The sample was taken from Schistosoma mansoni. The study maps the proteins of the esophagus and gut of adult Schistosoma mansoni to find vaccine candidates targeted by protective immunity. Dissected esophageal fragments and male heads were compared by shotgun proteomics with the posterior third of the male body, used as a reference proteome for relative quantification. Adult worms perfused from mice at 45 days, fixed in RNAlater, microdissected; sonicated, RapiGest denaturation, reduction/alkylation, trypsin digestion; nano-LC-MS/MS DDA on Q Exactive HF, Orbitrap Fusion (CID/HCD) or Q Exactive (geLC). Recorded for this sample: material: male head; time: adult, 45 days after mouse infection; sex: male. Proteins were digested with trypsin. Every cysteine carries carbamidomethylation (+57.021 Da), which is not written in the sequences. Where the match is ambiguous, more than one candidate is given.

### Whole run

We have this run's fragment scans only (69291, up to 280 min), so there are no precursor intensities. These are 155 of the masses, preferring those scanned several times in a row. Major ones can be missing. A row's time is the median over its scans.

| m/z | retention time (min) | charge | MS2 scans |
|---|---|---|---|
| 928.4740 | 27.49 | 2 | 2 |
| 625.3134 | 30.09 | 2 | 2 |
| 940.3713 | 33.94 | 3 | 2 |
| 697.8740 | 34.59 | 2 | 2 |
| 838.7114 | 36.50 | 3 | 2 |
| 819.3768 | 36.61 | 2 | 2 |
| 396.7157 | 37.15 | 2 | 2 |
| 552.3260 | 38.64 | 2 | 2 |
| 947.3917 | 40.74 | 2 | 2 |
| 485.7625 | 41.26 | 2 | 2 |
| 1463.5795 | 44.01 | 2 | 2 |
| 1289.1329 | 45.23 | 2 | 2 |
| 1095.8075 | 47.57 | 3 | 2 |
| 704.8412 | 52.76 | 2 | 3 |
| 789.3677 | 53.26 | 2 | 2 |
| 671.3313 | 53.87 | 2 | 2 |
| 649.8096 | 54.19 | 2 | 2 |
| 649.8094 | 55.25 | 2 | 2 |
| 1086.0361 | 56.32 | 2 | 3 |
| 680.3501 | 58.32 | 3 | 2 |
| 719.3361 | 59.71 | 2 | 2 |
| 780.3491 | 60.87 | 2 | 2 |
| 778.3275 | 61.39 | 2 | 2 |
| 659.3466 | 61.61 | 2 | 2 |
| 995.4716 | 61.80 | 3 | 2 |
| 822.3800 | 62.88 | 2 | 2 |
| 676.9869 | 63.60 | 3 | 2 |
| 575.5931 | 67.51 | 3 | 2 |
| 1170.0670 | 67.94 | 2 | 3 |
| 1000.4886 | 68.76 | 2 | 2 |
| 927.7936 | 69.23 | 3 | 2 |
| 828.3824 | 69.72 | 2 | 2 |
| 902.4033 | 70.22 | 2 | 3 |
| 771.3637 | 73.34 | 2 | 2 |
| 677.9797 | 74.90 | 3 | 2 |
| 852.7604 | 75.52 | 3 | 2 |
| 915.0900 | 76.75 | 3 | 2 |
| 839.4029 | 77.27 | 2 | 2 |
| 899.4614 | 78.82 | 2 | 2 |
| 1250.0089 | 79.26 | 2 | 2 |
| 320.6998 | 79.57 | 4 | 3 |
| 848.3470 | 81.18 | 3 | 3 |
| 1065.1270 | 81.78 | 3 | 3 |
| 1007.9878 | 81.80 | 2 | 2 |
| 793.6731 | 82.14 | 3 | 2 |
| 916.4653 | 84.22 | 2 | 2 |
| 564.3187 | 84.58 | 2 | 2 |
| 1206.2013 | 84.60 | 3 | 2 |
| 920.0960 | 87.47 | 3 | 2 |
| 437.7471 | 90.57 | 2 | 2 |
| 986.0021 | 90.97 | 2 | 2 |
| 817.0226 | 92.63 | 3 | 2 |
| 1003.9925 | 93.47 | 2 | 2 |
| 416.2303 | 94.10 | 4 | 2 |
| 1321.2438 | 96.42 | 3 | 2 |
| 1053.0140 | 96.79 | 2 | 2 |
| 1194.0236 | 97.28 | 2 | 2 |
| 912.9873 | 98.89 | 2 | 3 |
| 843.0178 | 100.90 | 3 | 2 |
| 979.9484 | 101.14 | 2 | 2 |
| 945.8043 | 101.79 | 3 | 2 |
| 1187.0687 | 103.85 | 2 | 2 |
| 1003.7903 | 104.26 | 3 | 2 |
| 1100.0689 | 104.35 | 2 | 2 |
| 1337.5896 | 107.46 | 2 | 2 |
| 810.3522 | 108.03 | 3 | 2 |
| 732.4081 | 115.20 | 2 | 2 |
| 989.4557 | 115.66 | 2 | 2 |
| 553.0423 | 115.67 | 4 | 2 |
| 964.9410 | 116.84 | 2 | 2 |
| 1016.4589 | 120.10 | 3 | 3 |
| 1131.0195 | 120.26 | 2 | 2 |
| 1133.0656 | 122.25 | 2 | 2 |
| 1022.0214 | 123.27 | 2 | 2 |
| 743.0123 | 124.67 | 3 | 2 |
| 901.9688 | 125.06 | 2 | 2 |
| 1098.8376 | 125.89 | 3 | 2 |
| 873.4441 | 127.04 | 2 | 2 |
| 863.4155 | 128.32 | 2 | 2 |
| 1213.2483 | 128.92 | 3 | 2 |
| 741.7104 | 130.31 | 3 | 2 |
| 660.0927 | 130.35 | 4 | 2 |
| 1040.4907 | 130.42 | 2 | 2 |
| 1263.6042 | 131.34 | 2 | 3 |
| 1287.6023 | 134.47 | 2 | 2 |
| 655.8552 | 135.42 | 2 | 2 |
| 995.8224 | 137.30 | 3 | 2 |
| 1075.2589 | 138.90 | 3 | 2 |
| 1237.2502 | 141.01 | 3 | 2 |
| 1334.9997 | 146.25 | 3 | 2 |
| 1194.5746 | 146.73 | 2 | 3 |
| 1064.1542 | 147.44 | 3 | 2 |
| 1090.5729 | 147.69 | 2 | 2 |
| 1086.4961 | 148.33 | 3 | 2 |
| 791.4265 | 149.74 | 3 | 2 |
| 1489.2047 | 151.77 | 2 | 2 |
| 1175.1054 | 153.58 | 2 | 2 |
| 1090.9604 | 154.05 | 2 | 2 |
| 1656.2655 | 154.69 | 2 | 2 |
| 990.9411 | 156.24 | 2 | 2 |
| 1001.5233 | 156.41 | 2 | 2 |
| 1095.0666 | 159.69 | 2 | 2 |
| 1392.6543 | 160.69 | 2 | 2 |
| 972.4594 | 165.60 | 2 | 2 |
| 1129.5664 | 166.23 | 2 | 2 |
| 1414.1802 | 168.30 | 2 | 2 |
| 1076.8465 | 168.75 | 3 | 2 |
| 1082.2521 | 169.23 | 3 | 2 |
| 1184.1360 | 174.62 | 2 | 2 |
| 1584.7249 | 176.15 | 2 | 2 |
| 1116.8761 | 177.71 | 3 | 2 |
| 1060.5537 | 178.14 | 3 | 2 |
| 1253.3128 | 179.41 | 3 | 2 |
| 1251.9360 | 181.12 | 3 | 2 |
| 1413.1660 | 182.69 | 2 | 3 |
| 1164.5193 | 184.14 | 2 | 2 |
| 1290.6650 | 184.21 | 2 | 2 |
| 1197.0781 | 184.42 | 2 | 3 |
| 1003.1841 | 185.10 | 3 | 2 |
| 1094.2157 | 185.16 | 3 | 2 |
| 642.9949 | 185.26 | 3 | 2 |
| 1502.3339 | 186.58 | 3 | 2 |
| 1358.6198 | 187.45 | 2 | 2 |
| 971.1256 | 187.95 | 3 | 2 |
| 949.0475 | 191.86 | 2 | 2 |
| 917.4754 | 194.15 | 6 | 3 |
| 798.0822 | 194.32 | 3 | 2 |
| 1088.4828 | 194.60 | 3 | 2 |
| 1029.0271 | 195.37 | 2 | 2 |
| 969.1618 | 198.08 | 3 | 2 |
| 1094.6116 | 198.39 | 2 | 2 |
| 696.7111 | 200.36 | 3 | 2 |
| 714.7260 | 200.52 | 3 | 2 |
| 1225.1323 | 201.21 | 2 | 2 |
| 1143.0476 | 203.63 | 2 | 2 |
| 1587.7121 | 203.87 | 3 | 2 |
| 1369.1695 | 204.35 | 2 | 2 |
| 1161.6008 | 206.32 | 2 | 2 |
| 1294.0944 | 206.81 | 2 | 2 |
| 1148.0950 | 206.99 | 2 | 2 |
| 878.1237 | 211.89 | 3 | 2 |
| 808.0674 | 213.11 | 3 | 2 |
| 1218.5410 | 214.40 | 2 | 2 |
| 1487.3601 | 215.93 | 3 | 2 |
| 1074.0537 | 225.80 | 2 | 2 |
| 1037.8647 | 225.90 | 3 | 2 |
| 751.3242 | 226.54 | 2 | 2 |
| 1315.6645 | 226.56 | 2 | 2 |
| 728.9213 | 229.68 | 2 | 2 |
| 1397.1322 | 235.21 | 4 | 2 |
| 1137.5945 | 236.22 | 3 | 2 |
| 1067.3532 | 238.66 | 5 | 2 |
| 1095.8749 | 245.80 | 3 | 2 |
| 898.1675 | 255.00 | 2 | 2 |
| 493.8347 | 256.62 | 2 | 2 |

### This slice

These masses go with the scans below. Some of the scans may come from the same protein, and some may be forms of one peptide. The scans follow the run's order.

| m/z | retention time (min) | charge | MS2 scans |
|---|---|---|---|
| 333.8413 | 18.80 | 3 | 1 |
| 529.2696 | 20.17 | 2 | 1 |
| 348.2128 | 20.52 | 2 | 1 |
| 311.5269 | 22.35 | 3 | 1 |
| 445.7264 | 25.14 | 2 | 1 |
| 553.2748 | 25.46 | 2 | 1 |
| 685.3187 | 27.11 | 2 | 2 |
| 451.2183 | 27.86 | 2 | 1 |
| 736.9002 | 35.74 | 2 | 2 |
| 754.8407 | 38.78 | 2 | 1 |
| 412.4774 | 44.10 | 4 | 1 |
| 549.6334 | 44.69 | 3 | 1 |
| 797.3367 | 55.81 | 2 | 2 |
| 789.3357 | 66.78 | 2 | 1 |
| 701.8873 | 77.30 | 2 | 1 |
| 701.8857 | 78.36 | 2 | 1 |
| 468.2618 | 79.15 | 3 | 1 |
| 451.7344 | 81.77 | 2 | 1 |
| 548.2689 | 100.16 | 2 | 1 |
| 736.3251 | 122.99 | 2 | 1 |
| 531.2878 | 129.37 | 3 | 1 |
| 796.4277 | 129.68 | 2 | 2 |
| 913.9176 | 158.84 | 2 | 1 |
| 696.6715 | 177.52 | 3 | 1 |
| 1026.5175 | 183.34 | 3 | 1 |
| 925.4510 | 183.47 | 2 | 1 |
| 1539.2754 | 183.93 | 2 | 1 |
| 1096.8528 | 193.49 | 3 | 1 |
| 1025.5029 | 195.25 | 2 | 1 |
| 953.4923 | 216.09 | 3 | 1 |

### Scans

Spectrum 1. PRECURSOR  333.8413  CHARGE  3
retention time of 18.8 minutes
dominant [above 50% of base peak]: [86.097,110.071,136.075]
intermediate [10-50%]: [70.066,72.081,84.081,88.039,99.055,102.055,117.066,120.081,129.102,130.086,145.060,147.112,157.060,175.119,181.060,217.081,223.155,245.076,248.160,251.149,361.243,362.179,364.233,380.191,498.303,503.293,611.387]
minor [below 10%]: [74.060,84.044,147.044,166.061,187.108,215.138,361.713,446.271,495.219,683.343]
First choice: GSDEIHITK
Match probability: 99%
Could also be: none found
Peak annotations:
| m/z | ion |
|---|---|
| 74.060 | y1++ |
| 84.044 | Imm-E-H2O |
| 84.081 | Imm-K-NH3 |
| 86.097 | Imm-L/I |
| 88.039 | Imm-D |
| 102.055 | Imm-E |
| 110.071 | Imm-H |
| 117.066 | a2+ |
| 129.102 | y1-H2O+ |
| 130.086 | y1-NH3+ |
| 145.060 | b2+ |
| 147.112 | y1+ |
| 248.160 | y2+ |
| 361.243 | y3+ |
| 361.713 | y6-H2O++ |
| 362.179 | int(EIH-H2O) |
| 364.233 | int(IHI) |
| 380.191 | int(EIH) |
| 495.219 | int(DEIH) |
| 498.303 | y4+ |
| 611.387 | y5+ |

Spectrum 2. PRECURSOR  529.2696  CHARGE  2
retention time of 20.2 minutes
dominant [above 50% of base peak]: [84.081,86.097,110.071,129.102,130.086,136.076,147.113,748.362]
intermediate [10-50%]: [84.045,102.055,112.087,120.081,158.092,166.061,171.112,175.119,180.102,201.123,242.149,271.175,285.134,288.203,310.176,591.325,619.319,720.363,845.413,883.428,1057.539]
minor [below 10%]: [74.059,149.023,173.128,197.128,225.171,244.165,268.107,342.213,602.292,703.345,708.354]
First choice: RIYGEEYK
Match probability: 90%
Could also be: none found
Peak annotations:
| m/z | ion |
|---|---|
| 84.045 | Imm-E-H2O |
| 84.081 | Imm-K-NH3 |
| 86.097 | Imm-L/I |
| 102.055 | Imm-E |
| 112.087 | Imm-R-NH3 |
| 129.102 | y1-H2O+ |
| 130.086 | y1-NH3+ |
| 136.076 | Imm-Y |
| 147.113 | y1+ |
| 310.176 | y2+ |
| 591.325 | a5+ |
| 602.292 | b5-NH3+ |
| 619.319 | b5+ |
| 720.363 | a6+ |
| 748.362 | b6+ |
| 883.428 | y7-H2O+ |

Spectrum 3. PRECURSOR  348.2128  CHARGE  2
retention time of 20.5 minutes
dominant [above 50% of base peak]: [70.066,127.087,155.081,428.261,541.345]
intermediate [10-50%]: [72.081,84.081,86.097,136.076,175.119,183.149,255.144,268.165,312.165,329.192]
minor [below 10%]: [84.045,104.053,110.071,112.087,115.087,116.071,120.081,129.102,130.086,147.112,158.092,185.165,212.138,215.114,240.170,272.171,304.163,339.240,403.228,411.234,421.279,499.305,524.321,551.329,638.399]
First choice: GPLVGPR
Match probability: 99%
Could also be: none found
Peak annotations:
| m/z | ion |
|---|---|
| 70.066 | Imm-P |
| 72.081 | Imm-V |
| 86.097 | Imm-L/I |
| 112.087 | Imm-R-NH3 |
| 127.087 | a2+ |
| 155.081 | b2+ |
| 158.092 | y1-NH3+ |
| 175.119 | y1+ |
| 240.170 | a3+ |
| 255.144 | y2-NH3+ |
| 268.165 | b3+ |
| 272.171 | y2+ |
| 312.165 | y3-NH3+ |
| 329.192 | y3+ |
| 411.234 | y4-NH3+ |
| 428.261 | y4+ |
| 524.321 | y5-NH3+ |
| 541.345 | y5+ |
| 638.399 | y6+ |

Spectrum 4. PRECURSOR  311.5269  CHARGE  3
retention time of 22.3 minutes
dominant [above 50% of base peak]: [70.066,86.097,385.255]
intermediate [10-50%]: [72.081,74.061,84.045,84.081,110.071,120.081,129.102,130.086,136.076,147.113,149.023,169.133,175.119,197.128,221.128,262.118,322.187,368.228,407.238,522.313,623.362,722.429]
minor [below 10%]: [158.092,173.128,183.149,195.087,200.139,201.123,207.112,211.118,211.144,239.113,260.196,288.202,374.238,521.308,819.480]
First choice: LPVTHPIR
Match probability: 99%
Could also be: none found
Peak annotations:
| m/z | ion |
|---|---|
| 70.066 | Imm-P |
| 72.081 | Imm-V |
| 74.061 | Imm-T |
| 86.097 | Imm-L/I |
| 110.071 | Imm-H |
| 158.092 | y1-NH3+ |
| 169.133 | int(PV-CO) |
| 173.128 | int(VT-CO) |
| 175.119 | y1+ |
| 183.149 | a2+ |
| 197.128 | int(PV) |
| 201.123 | int(VT) |
| 211.118 | int(TH-CO) |
| 211.144 | b2+ |
| 239.113 | int(TH) |
| 288.202 | y2+ |
| 368.228 | y3-NH3+ |
| 385.255 | y3+ |
| 522.313 | y4+ |
| 623.362 | y5+ |
| 722.429 | y6+ |
| 819.480 | y7+ |

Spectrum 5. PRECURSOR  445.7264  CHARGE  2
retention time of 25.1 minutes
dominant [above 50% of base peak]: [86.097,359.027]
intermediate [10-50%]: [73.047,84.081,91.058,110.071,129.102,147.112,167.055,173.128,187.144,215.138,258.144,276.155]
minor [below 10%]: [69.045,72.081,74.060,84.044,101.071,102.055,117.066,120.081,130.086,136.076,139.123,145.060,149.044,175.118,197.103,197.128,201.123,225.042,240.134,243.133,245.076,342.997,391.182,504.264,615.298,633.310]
First choice: GSLEIDEK
Match probability: 99%
Could also be: none found
Peak annotations:
| m/z | ion |
|---|---|
| 84.044 | Imm-E-H2O |
| 84.081 | Imm-K-NH3 |
| 86.097 | Imm-L/I |
| 102.055 | Imm-E |
| 117.066 | a2+ |
| 129.102 | y1-H2O+ |
| 130.086 | y1-NH3+ |
| 145.060 | b2+ |
| 147.112 | y1+ |
| 240.134 | b3-H2O+ |
| 258.144 | b3+ |
| 276.155 | y2+ |
| 391.182 | y3+ |
| 504.264 | y4+ |
| 615.298 | b6+ |
| 633.310 | y5+ |

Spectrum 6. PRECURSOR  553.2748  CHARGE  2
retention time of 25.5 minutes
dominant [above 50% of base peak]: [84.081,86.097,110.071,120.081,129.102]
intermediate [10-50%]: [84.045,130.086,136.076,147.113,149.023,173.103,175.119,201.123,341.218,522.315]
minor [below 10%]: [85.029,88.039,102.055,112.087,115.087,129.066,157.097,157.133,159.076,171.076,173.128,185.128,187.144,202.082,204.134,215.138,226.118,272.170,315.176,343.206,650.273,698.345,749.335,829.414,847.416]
First choice: GSVLVSSGEDR
Match probability: 45%
Could also be: none found
Peak annotations:
| m/z | ion |
|---|---|
| 84.045 | Imm-E-H2O |
| 86.097 | Imm-L/I |
| 88.039 | Imm-D |
| 102.055 | Imm-E |
| 112.087 | Imm-R-NH3 |
| 175.119 | y1+ |
| 226.118 | b3-H2O+ |
| 650.273 | y6+ |
| 749.335 | y7+ |

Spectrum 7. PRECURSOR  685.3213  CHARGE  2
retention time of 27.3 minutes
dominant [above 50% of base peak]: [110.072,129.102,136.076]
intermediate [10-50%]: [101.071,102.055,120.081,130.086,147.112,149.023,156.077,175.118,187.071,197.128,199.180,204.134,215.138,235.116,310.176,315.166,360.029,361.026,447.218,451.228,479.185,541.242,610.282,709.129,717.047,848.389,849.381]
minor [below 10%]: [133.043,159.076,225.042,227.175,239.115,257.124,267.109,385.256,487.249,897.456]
First choice: KDAAENSLCAYK
Match probability: 90%
Could also be: none found
Peak annotations:
| m/z | ion |
|---|---|
| 102.055 | Imm-E |
| 129.102 | y1-H2O+ |
| 130.086 | y1-NH3+ |
| 133.043 | Imm-C(cam) |
| 136.076 | Imm-Y |
| 147.112 | y1+ |
| 310.176 | y2+ |
| 315.166 | b3+ |
| 541.242 | y4+ |

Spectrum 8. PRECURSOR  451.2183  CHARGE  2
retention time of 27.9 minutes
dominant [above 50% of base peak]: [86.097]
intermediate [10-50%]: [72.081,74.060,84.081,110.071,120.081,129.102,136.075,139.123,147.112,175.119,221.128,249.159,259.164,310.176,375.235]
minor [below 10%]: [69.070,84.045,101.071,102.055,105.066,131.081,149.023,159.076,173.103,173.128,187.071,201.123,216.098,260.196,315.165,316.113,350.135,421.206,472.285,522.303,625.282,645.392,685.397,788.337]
First choice: IYGEEYK
Match probability: 95%
Could also be: none found
Peak annotations:
| m/z | ion |
|---|---|
| 84.045 | Imm-E-H2O |
| 84.081 | Imm-K-NH3 |
| 86.097 | Imm-L/I |
| 102.055 | Imm-E |
| 129.102 | y1-H2O+ |
| 136.075 | Imm-Y |
| 147.112 | y1+ |
| 249.159 | a2+ |
| 310.176 | y2+ |
| 316.113 | int(GEE) |
| 350.135 | int(YGE) |
| 421.206 | y3-H2O+ |
| 625.282 | y5+ |
| 788.337 | y6+ |

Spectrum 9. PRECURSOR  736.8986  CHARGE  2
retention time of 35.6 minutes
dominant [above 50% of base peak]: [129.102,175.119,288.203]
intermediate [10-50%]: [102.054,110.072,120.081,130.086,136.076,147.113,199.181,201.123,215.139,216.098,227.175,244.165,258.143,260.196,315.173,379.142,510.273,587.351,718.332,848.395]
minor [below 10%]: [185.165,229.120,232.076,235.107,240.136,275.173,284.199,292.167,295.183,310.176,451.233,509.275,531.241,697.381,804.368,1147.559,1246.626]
First choice: ILVGNKNESEELK
Match probability: 90%
Could also be: none found
Peak annotations:
| m/z | ion |
|---|---|
| 102.054 | Imm-E |
| 129.102 | y1-H2O+ |
| 130.086 | y1-NH3+ |
| 147.113 | y1+ |
| 199.181 | a2+ |
| 227.175 | b2+ |
| 260.196 | y2+ |
| 848.395 | y7+ |
| 1147.559 | y10+ |
| 1246.626 | y11+ |

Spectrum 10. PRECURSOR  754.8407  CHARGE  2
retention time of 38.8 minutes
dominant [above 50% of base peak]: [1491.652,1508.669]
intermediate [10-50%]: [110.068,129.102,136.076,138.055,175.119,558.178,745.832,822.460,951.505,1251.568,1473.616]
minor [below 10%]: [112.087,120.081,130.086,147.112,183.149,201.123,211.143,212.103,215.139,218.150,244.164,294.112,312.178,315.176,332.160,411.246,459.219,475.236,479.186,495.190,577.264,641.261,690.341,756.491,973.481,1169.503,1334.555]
First choice: no peptide assigned

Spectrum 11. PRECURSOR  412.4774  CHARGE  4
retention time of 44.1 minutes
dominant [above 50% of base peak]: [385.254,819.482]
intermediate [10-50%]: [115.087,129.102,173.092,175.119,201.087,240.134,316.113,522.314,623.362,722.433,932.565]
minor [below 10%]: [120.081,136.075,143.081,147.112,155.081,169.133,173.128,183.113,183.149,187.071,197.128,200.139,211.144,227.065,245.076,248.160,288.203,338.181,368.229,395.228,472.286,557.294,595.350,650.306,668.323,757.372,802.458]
Relative to scan 4, the neutral mass is about 714.32 Da heavier. Recurring here: that scan's y1+, y2+, y3+, y4+, y5+, y6+ and y7+.
First choice: AAEDAEKLPVTHPIR
Match probability: 99%
Could also be: none found
Peak annotations:
| m/z | ion |
|---|---|
| 115.087 | a2+ |
| 143.081 | b2+ |
| 169.133 | int(PV-CO) |
| 173.092 | int(AE-CO) |
| 175.119 | y1+ |
| 183.149 | int(LP-CO) |
| 187.071 | int(DA) |
| 197.128 | int(PV) |
| 201.087 | int(AE) |
| 211.144 | int(LP) |
| 227.065 | int(ED-H2O) |
| 245.076 | int(ED) |
| 288.203 | y2+ |
| 316.113 | int(AED) |
| 338.181 | int(VTH) |
| 368.229 | y3-NH3+ |
| 385.254 | y3+ |
| 522.314 | y4+ |
| 595.350 | y10++ |
| 623.362 | y5+ |
| 722.433 | y6+ |
| 802.458 | y7-NH3+ |
| 819.482 | y7+ |
| 932.565 | y8+ |

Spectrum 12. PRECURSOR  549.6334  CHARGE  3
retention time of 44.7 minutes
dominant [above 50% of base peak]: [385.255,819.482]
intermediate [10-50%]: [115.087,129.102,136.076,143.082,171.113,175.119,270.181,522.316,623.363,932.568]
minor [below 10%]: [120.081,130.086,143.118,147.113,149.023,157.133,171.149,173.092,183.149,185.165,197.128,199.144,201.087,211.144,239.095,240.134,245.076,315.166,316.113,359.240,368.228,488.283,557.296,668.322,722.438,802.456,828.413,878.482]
Same neutral mass as scan 11, in a different charge state. Recurring here: that scan's b2+, y1+, y3+, y4+, y5+, y6+, y7+ and y8+.
First choice: AAEDAEKLPVTHPIR
Match probability: 99%
Could also be: none found
Peak annotations:
| m/z | ion |
|---|---|
| 115.087 | a2+ |
| 143.082 | b2+ |
| 173.092 | int(AE-CO) |
| 175.119 | y1+ |
| 183.149 | int(LP-CO) |
| 197.128 | int(PV) |
| 201.087 | int(AE) |
| 211.144 | int(LP) |
| 245.076 | int(ED) |
| 316.113 | int(AED) |
| 368.228 | y3-NH3+ |
| 385.255 | y3+ |
| 522.316 | y4+ |
| 623.363 | y5+ |
| 722.438 | y6+ |
| 802.456 | y7-NH3+ |
| 819.482 | y7+ |
| 828.413 | b8+ |
| 932.568 | y8+ |

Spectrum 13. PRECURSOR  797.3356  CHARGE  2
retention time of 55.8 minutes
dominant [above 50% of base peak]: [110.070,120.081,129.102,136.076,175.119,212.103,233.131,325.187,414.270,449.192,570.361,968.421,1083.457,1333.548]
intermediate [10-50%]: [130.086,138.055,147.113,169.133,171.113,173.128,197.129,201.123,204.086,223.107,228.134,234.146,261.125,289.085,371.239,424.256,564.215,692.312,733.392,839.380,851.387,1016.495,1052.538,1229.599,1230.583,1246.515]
First choice: M[Oxidation]ISYDEFKDNCR
Match probability: 99%
Could also be: none found
Peak annotations:
| m/z | ion |
|---|---|
| 120.081 | Imm-F |
| 136.076 | Imm-Y |
| 173.128 | int(IS-CO) |
| 175.119 | y1+ |
| 197.129 | b2-CH4SO+ |
| 201.123 | int(IS) |
| 233.131 | a2+ |
| 261.125 | b2+ |
| 449.192 | y3+ |
| 564.215 | y4+ |
| 692.312 | y5+ |
| 839.380 | y6+ |
| 968.421 | y7+ |
| 1083.457 | y8+ |
| 1246.515 | y9+ |
| 1333.548 | y10+ |

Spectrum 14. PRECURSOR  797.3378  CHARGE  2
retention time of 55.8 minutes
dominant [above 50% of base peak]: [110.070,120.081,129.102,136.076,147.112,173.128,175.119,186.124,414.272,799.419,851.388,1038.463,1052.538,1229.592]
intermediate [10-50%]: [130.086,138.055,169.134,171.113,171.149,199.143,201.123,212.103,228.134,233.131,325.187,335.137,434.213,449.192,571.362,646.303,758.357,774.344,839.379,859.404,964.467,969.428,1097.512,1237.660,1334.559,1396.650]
Same precursor as scan 13 and at about the same time. Recurring here: scan 13's y1+, y3+ and y6+.
First choice: M[Oxidation]ISYDEFKDNCR
Match probability: 90%
Could also be: none found
Peak annotations:
| m/z | ion |
|---|---|
| 120.081 | Imm-F |
| 136.076 | Imm-Y |
| 175.119 | y1+ |
| 233.131 | a2+ |
| 449.192 | y3+ |
| 839.379 | y6+ |

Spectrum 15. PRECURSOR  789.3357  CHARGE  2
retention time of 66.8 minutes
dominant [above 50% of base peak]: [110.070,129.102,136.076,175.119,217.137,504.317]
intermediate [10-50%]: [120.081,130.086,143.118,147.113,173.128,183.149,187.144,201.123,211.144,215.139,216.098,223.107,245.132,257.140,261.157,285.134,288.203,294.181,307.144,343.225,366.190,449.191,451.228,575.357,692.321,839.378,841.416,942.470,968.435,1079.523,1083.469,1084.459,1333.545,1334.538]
Relative to scan 13, the neutral mass is about 16.00 Da lighter. Recurring here: that scan's y1+, y3+, y5+, y6+, y7+, y8+ and y10+. Shifted by that mass: that scan's b2+ to 245.132.
First choice: MISYDEFKDNCR
Match probability: 99%
Could also be: none found
Peak annotations:
| m/z | ion |
|---|---|
| 120.081 | Imm-F |
| 136.076 | Imm-Y |
| 175.119 | y1+ |
| 217.137 | a2+ |
| 245.132 | b2+ |
| 449.191 | y3+ |
| 692.321 | y5+ |
| 839.378 | y6+ |
| 968.435 | y7+ |
| 1083.469 | y8+ |
| 1333.545 | y10+ |
| 1334.538 | y10+ M+1 |

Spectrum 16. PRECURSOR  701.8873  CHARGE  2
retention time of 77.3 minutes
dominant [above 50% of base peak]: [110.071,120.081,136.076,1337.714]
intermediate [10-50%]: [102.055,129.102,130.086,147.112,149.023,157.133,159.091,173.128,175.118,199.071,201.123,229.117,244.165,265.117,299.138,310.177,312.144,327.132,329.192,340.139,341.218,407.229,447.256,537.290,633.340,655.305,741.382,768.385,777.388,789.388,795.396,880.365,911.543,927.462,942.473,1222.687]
First choice: IDIENIHNLPPK
Match probability: 90%
Could also be: none found
Peak annotations:
| m/z | ion |
|---|---|
| 102.055 | Imm-E |
| 110.071 | Imm-H |
| 129.102 | y1-H2O+ |
| 130.086 | y1-NH3+ |
| 147.112 | y1+ |
| 201.123 | a2+ |
| 229.117 | b2+ |
| 244.165 | y2+ |
| 341.218 | y3+ |

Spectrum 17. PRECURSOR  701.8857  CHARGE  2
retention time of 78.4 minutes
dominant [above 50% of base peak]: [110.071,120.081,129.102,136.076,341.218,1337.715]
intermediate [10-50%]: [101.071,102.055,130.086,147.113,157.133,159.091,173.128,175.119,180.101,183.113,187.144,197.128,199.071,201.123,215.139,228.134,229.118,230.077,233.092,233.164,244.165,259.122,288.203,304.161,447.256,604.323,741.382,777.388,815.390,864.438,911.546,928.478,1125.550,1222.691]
Same precursor as scan 16. Shared peaks include that scan's b2+, y1+, y2+ and y3+.
First choice: IDIENIHNLPPK
Match probability: 90%
Could also be: none found
Peak annotations:
| m/z | ion |
|---|---|
| 102.055 | Imm-E |
| 110.071 | Imm-H |
| 129.102 | y1-H2O+ |
| 130.086 | y1-NH3+ |
| 147.113 | y1+ |
| 201.123 | a2+ |
| 229.118 | b2+ |
| 244.165 | y2+ |
| 341.218 | y3+ |

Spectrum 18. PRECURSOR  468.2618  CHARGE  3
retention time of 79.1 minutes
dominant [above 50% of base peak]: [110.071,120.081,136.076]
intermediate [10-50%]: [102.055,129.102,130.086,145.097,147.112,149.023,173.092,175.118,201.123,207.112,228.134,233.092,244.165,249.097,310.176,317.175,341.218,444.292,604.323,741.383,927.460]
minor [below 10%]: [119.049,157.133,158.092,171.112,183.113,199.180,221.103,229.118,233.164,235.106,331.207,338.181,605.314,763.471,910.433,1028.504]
Same neutral mass as scan 16, at another charge, but 2 min later. The peaks in common include that scan's b2+, y1+, y2+ and y3+.
First choice: IDIENIHNLPPK
Match probability: 90%
Could also be: none found
Peak annotations:
| m/z | ion |
|---|---|
| 102.055 | Imm-E |
| 110.071 | Imm-H |
| 129.102 | y1-H2O+ |
| 130.086 | y1-NH3+ |
| 147.112 | y1+ |
| 171.112 | y3++ |
| 201.123 | a2+ |
| 229.118 | b2+ |
| 244.165 | y2+ |
| 341.218 | y3+ |

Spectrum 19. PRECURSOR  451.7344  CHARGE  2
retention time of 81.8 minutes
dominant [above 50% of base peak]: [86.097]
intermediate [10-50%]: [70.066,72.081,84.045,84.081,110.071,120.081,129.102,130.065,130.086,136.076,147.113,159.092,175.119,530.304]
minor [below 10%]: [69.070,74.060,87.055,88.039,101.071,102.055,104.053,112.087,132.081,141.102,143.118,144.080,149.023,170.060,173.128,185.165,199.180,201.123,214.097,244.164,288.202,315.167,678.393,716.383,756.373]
First choice: WWGIQGR
Match probability: 95%
Could also be: none found
Peak annotations:
| m/z | ion |
|---|---|
| 84.045 | Imm-Q-NH3 |
| 86.097 | Imm-L/I |
| 101.071 | Imm-Q |
| 112.087 | Imm-R-NH3 |
| 159.092 | Imm-W |
| 175.119 | y1+ |
| 530.304 | y5+ |
| 716.383 | y6+ |

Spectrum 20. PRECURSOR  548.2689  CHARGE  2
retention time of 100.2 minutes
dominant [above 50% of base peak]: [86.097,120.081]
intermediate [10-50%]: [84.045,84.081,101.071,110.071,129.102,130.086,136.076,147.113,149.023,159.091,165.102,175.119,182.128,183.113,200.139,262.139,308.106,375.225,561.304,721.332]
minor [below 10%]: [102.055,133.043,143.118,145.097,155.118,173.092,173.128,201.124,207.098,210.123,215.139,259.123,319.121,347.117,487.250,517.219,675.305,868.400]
First choice: QVFCWLDK
Match probability: 99%
Could also be: none found
Peak annotations:
| m/z | ion |
|---|---|
| 84.045 | Imm-Q-NH3 |
| 84.081 | Imm-K-NH3 |
| 86.097 | Imm-L/I |
| 101.071 | a1+ |
| 120.081 | Imm-F |
| 129.102 | y1-H2O+ |
| 130.086 | y1-NH3+ |
| 133.043 | Imm-C(cam) |
| 147.113 | y1+ |
| 159.091 | Imm-W |
| 200.139 | a2+ |
| 210.123 | b2-H2O+ |
| 262.139 | y2+ |
| 308.106 | int(FC) |
| 319.121 | int(CW-CO) |
| 347.117 | int(CW) |
| 375.225 | y3+ |
| 517.219 | b4-H2O+ |
| 561.304 | y4+ |
| 721.332 | y5+ |
| 868.400 | y6+ |

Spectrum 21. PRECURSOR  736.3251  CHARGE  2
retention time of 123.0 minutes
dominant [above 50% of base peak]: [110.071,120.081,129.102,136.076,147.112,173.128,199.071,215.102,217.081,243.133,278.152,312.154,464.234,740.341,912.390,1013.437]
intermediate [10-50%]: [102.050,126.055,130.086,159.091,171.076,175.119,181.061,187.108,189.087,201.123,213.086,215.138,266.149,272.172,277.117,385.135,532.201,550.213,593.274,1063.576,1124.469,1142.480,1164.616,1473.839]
First choice: ESLETGDFEWMK
Match probability: 99%
Could also be: none found
Peak annotations:
| m/z | ion |
|---|---|
| 120.081 | Imm-F |
| 129.102 | y1-H2O+ |
| 130.086 | y1-NH3+ |
| 147.112 | y1+ |
| 159.091 | Imm-W |
| 173.128 | int(SL-CO) |
| 189.087 | a2+ |
| 199.071 | b2-H2O+ |
| 201.123 | int(SL) |
| 215.138 | int(LE-CO) |
| 217.081 | b2+ |
| 243.133 | int(LE) |
| 277.117 | int(FE) |
| 278.152 | y2+ |
| 312.154 | b3-H2O+ |
| 464.234 | y3+ |
| 593.274 | y4+ |
| 740.341 | y5+ |
| 912.390 | y7+ |
| 1013.437 | y8+ |
| 1124.469 | y9-H2O+ |
| 1142.480 | y9+ |

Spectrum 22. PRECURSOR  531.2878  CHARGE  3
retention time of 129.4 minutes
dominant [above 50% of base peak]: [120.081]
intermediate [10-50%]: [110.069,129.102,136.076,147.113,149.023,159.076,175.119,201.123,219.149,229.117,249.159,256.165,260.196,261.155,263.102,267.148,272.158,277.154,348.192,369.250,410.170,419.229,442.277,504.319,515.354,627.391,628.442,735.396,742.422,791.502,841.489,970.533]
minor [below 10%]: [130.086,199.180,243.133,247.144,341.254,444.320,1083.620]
First choice: VFFDIEVDGKPLGR
Match probability: 99%
Could also be: none found
Peak annotations:
| m/z | ion |
|---|---|
| 120.081 | Imm-F |
| 175.119 | y1+ |
| 201.123 | int(DI-CO) |
| 219.149 | a2+ |
| 229.117 | int(DI) |
| 243.133 | int(IE) |
| 247.144 | b2+ |
| 263.102 | int(FD) |
| 410.170 | int(FFD) |
| 442.277 | y4+ |
| 627.391 | y6+ |
| 742.422 | y7+ |
| 841.489 | y8+ |
| 970.533 | y9+ |
| 1083.620 | y10+ |

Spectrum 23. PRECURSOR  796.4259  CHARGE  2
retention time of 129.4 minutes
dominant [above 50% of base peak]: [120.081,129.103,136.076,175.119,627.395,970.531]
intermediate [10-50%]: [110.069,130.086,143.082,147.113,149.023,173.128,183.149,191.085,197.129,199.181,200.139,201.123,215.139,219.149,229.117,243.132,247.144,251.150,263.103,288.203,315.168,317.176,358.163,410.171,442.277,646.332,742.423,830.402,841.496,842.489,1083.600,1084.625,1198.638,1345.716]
The same neutral mass as scan 22, in a different charge state and at about the same time. Recurring here: that scan's b2+, y1+, y4+, y6+, y7+, y8+, y9+ and y10+.
First choice: VFFDIEVDGKPLGR
Match probability: 99%
Could also be: none found
Peak annotations:
| m/z | ion |
|---|---|
| 120.081 | Imm-F |
| 175.119 | y1+ |
| 201.123 | int(DI-CO) |
| 215.139 | int(IE-CO) |
| 219.149 | a2+ |
| 229.117 | int(DI) |
| 243.132 | int(IE) |
| 247.144 | b2+ |
| 263.103 | int(FD) |
| 358.163 | int(DIE) |
| 410.171 | int(FFD) |
| 442.277 | y4+ |
| 627.395 | y6+ |
| 742.423 | y7+ |
| 841.496 | y8+ |
| 970.531 | y9+ |
| 1083.600 | y10+ |
| 1198.638 | y11+ |
| 1345.716 | y12+ |

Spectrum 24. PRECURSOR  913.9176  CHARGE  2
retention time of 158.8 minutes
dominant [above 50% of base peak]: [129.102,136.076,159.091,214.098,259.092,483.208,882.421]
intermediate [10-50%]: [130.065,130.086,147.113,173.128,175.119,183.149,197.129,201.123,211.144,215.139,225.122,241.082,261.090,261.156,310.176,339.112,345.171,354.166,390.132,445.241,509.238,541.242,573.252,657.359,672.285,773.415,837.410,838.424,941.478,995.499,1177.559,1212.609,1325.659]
First choice: WWENTDLPIMCAYK
Match probability: 90%
Could also be: none found
Peak annotations:
| m/z | ion |
|---|---|
| 129.102 | y1-H2O+ |
| 130.086 | y1-NH3+ |
| 136.076 | Imm-Y |
| 147.113 | y1+ |
| 159.091 | Imm-W |
| 310.176 | y2+ |
| 345.171 | a2+ |
| 541.242 | y4+ |
| 573.252 | int(PIMCA) |
| 672.285 | y5+ |
| 882.421 | y7+ |
| 995.499 | y8+ |

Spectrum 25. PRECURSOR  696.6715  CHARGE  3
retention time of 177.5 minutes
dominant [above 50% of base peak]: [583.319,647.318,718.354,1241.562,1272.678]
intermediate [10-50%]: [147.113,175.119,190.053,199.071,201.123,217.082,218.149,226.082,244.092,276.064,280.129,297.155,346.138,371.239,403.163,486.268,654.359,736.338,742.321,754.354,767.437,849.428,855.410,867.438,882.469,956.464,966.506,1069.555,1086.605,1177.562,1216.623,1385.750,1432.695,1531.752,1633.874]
First choice: VAFDSAIAELDTLSEESYK
Match probability: 60%
Could also be: none found
Peak annotations:
| m/z | ion |
|---|---|
| 147.113 | y1+ |
| 742.321 | y6+ |
| 855.410 | y7+ |
| 956.464 | y8+ |

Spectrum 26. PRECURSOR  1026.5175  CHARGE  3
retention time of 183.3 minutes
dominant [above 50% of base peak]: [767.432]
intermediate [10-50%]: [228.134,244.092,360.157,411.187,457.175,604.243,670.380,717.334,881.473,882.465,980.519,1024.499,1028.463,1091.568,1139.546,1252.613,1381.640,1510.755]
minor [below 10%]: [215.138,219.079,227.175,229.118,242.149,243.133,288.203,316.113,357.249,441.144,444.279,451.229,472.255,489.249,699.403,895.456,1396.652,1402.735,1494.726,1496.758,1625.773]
First choice: NETGGGEGIEVLVNEPFNLQVNPPESPLK
Match probability: 60%
Could also be: none found
Peak annotations:
| m/z | ion |
|---|---|
| 244.092 | b2+ |
| 357.249 | y3+ |
| 411.187 | int(PPES) |
| 444.279 | y4+ |
| 472.255 | int(PFNL) |
| 670.380 | y6+ |
| 767.432 | y7+ |
| 881.473 | y8+ |
| 1091.568 | y10-NH3+ |

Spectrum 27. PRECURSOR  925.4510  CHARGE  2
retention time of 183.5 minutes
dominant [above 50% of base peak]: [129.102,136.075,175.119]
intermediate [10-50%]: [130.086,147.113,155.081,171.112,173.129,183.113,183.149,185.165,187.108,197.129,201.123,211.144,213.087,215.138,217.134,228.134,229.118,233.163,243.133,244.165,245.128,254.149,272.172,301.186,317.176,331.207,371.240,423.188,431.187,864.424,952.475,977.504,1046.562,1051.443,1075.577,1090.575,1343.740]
First choice: unknown

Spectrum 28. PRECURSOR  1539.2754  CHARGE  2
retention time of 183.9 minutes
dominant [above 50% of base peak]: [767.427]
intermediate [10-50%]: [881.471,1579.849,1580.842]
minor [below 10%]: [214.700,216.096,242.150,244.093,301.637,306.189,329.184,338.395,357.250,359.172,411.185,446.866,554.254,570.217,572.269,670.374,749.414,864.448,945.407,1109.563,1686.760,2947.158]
First choice: NETGGGEGIEVLVNEPFNLQVNPPESPLK
Match probability: 60%
Could also be: none found
Peak annotations:
| m/z | ion |
|---|---|
| 216.096 | a2+ |
| 242.150 | int(LQ) |
| 244.093 | b2+ |
| 357.250 | y3+ |
| 359.172 | int(PFN) |
| 411.185 | int(PPES) |
| 670.374 | y6+ |
| 749.414 | y7-H2O+ |
| 767.427 | y7+ |
| 864.448 | y8-NH3+ |
| 881.471 | y8+ |
| 1579.849 | y14+ |
| 1580.842 | y14+ M+1 |

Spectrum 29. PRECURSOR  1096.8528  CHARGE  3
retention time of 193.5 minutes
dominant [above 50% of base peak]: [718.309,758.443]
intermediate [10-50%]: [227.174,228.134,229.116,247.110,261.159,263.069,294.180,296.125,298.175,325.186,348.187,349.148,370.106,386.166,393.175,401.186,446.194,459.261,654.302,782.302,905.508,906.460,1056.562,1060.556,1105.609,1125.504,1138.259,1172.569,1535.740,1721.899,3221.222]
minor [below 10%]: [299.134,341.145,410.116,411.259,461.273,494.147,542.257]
First choice: no reliable match

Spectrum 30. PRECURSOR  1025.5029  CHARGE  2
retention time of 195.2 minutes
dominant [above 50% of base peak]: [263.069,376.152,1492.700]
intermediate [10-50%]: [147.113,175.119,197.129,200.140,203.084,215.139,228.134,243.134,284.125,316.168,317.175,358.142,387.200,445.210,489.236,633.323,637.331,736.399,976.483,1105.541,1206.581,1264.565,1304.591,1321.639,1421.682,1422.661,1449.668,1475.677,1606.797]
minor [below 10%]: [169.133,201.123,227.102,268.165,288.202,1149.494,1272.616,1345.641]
First choice: AMIEIATNTETELTVEER
Match probability: 99%
Could also be: none found
Peak annotations:
| m/z | ion |
|---|---|
| 175.119 | y1+ |
| 197.129 | int(LT-H2O) |
| 201.123 | int(TV) |
| 203.084 | b2+ |
| 215.139 | int(LT) |
| 243.134 | int(IE) |
| 316.168 | b3+ |
| 445.210 | b4+ |
| 633.323 | y5+ |
| 976.483 | y8+ |
| 1105.541 | y9+ |
| 1206.581 | y10+ |
| 1304.591 | b12+ |
| 1421.682 | y12+ |
| 1475.677 | y13-NH3+ |
| 1492.700 | y13+ |

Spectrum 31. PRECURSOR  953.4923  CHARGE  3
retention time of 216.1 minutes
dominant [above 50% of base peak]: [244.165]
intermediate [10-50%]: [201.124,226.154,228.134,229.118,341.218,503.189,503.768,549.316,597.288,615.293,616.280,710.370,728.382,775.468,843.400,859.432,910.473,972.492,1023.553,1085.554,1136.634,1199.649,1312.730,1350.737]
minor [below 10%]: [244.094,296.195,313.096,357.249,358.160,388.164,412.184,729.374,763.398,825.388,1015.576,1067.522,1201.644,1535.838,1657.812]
First choice: EVEKELDEICTSILNLLDNCLLPK
Match probability: 90%
Could also be: none found
Peak annotations:
| m/z | ion |
|---|---|
| 201.124 | a2+ |
| 226.154 | y2-H2O+ |
| 228.134 | int(LN) |
| 229.118 | b2+ |
| 244.165 | y2+ |
| 341.218 | int(ILN) |
| 357.249 | y3+ |
| 358.160 | b3+ |
| 388.164 | int(NCL) |
| 503.189 | int(LDNC) |
| 597.288 | b5-H2O+ |
| 615.293 | b5+ |
| 710.370 | b6-H2O+ |
| 728.382 | b6+ |
| 825.388 | b7-H2O+ |
| 843.400 | b7+ |
| 859.432 | y7+ |
| 910.473 | y23+++ |
| 1067.522 | b9-H2O+ |
| 1199.649 | y10+ |
| 1312.730 | y11+ |

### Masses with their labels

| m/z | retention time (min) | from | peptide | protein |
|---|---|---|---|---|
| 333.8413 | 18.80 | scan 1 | GSDEIHITK | 14-3-3 epsilon 2 (Q95W36) |
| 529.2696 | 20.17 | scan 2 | RIYGEEYK | Putative cytochrome C oxidase polypeptide vib (C4Q820) |
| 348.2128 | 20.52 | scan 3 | GPLVGPR | Phosphatidylinositol transfer protein (A0A3Q0KMP2) |
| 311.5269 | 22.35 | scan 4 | LPVTHPIR | 14-3-3 epsilon 2 (Q95W36) |
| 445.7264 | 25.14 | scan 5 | GSLEIDEK | Phosphatidylinositol transfer protein (A0A3Q0KMP2) |
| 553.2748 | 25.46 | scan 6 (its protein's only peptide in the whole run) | GSVLVSSGEDR (only a guess) | Uncharacterized protein (A0A5K4EAB0), if the peptide is right (rests on one peptide) |
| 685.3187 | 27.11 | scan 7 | KDAAENSLCAYK | 14-3-3 epsilon 2 (Q95W36) |
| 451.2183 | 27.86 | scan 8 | IYGEEYK | Putative cytochrome C oxidase polypeptide vib (C4Q820) |
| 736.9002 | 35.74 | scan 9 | ILVGNKNESEELK | Putative rab15, 13, 10, 1, 35, 5, and (A0A3Q0KM10) |
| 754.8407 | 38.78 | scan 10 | no label | - |
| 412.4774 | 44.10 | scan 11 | AAEDAEKLPVTHPIR | 14-3-3 epsilon 2 (Q95W36) |
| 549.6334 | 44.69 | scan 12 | AAEDAEKLPVTHPIR | 14-3-3 epsilon 2 (Q95W36) |
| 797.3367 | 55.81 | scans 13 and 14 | M[Oxidation]ISYDEFKDNCR | Putative cytochrome C oxidase polypeptide vib (C4Q820) |
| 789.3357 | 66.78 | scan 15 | MISYDEFKDNCR | Putative cytochrome C oxidase polypeptide vib (C4Q820) |
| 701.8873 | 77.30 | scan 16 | IDIENIHNLPPK | Phosphatidylinositol transfer protein (A0A3Q0KMP2) |
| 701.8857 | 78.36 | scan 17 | IDIENIHNLPPK | Phosphatidylinositol transfer protein (A0A3Q0KMP2) |
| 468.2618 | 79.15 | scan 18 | IDIENIHNLPPK | Phosphatidylinositol transfer protein (A0A3Q0KMP2) |
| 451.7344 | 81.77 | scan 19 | WWGIQGR | Phosphatidylinositol transfer protein (A0A3Q0KMP2) |
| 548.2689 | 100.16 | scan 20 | QVFCWLDK | Phosphatidylinositol transfer protein (A0A3Q0KMP2) |
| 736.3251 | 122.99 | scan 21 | ESLETGDFEWMK | Putative cytochrome C oxidase polypeptide vib (C4Q820) |
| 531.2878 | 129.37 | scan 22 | VFFDIEVDGKPLGR | Peptidyl-prolyl cis-trans isomerase (G4VFQ0) |
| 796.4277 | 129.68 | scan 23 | VFFDIEVDGKPLGR | Peptidyl-prolyl cis-trans isomerase (G4VFQ0) |
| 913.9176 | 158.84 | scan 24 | WWENTDLPIMCAYK | Phosphatidylinositol transfer protein (A0A3Q0KMP2) |
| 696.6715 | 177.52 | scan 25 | VAFDSAIAELDTLSEESYK (uncertain) | 14-3-3 epsilon 2 (Q95W36), if the peptide is right |
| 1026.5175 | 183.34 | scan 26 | NETGGGEGIEVLVNEPFNLQVNPPESPLK (uncertain) | Phosphatidylinositol transfer protein (A0A3Q0KMP2), if the peptide is right |
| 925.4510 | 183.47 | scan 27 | no label | - |
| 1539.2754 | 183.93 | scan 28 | NETGGGEGIEVLVNEPFNLQVNPPESPLK (uncertain) | Phosphatidylinositol transfer protein (A0A3Q0KMP2), if the peptide is right |
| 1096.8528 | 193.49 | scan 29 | no label | - |
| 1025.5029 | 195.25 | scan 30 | AMIEIATNTETELTVEER | 14-3-3 epsilon 2 (Q95W36) |
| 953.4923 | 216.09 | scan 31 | EVEKELDEICTSILNLLDNCLLPK | 14-3-3 epsilon 2 (Q95W36) |

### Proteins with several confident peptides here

- Scans 1, 4, 7, 11, 12, 30 and 31: 6 peptides of 14-3-3 epsilon 2 (Q95W36). These scans cover residues 27-44, 76-84, 89-112, 143-154 and 156-170 of its 249 residues. Scan 25 may belong here too.
- Scans 2, 8, 13, 14, 15 and 21: 4 peptides of Putative cytochrome C oxidase polypeptide vib (C4Q820). These scans cover residues 1-24 and 53-60 of its 94 residues.
- Scans 3, 5, 16, 17, 18, 19, 20 and 24: 6 peptides of Phosphatidylinositol transfer protein (A0A3Q0KMP2). These scans cover residues 92-99, 134-145, 185-205, 213-219 and 238-245 of its 281 residues. Scans 26 and 28 may belong here too.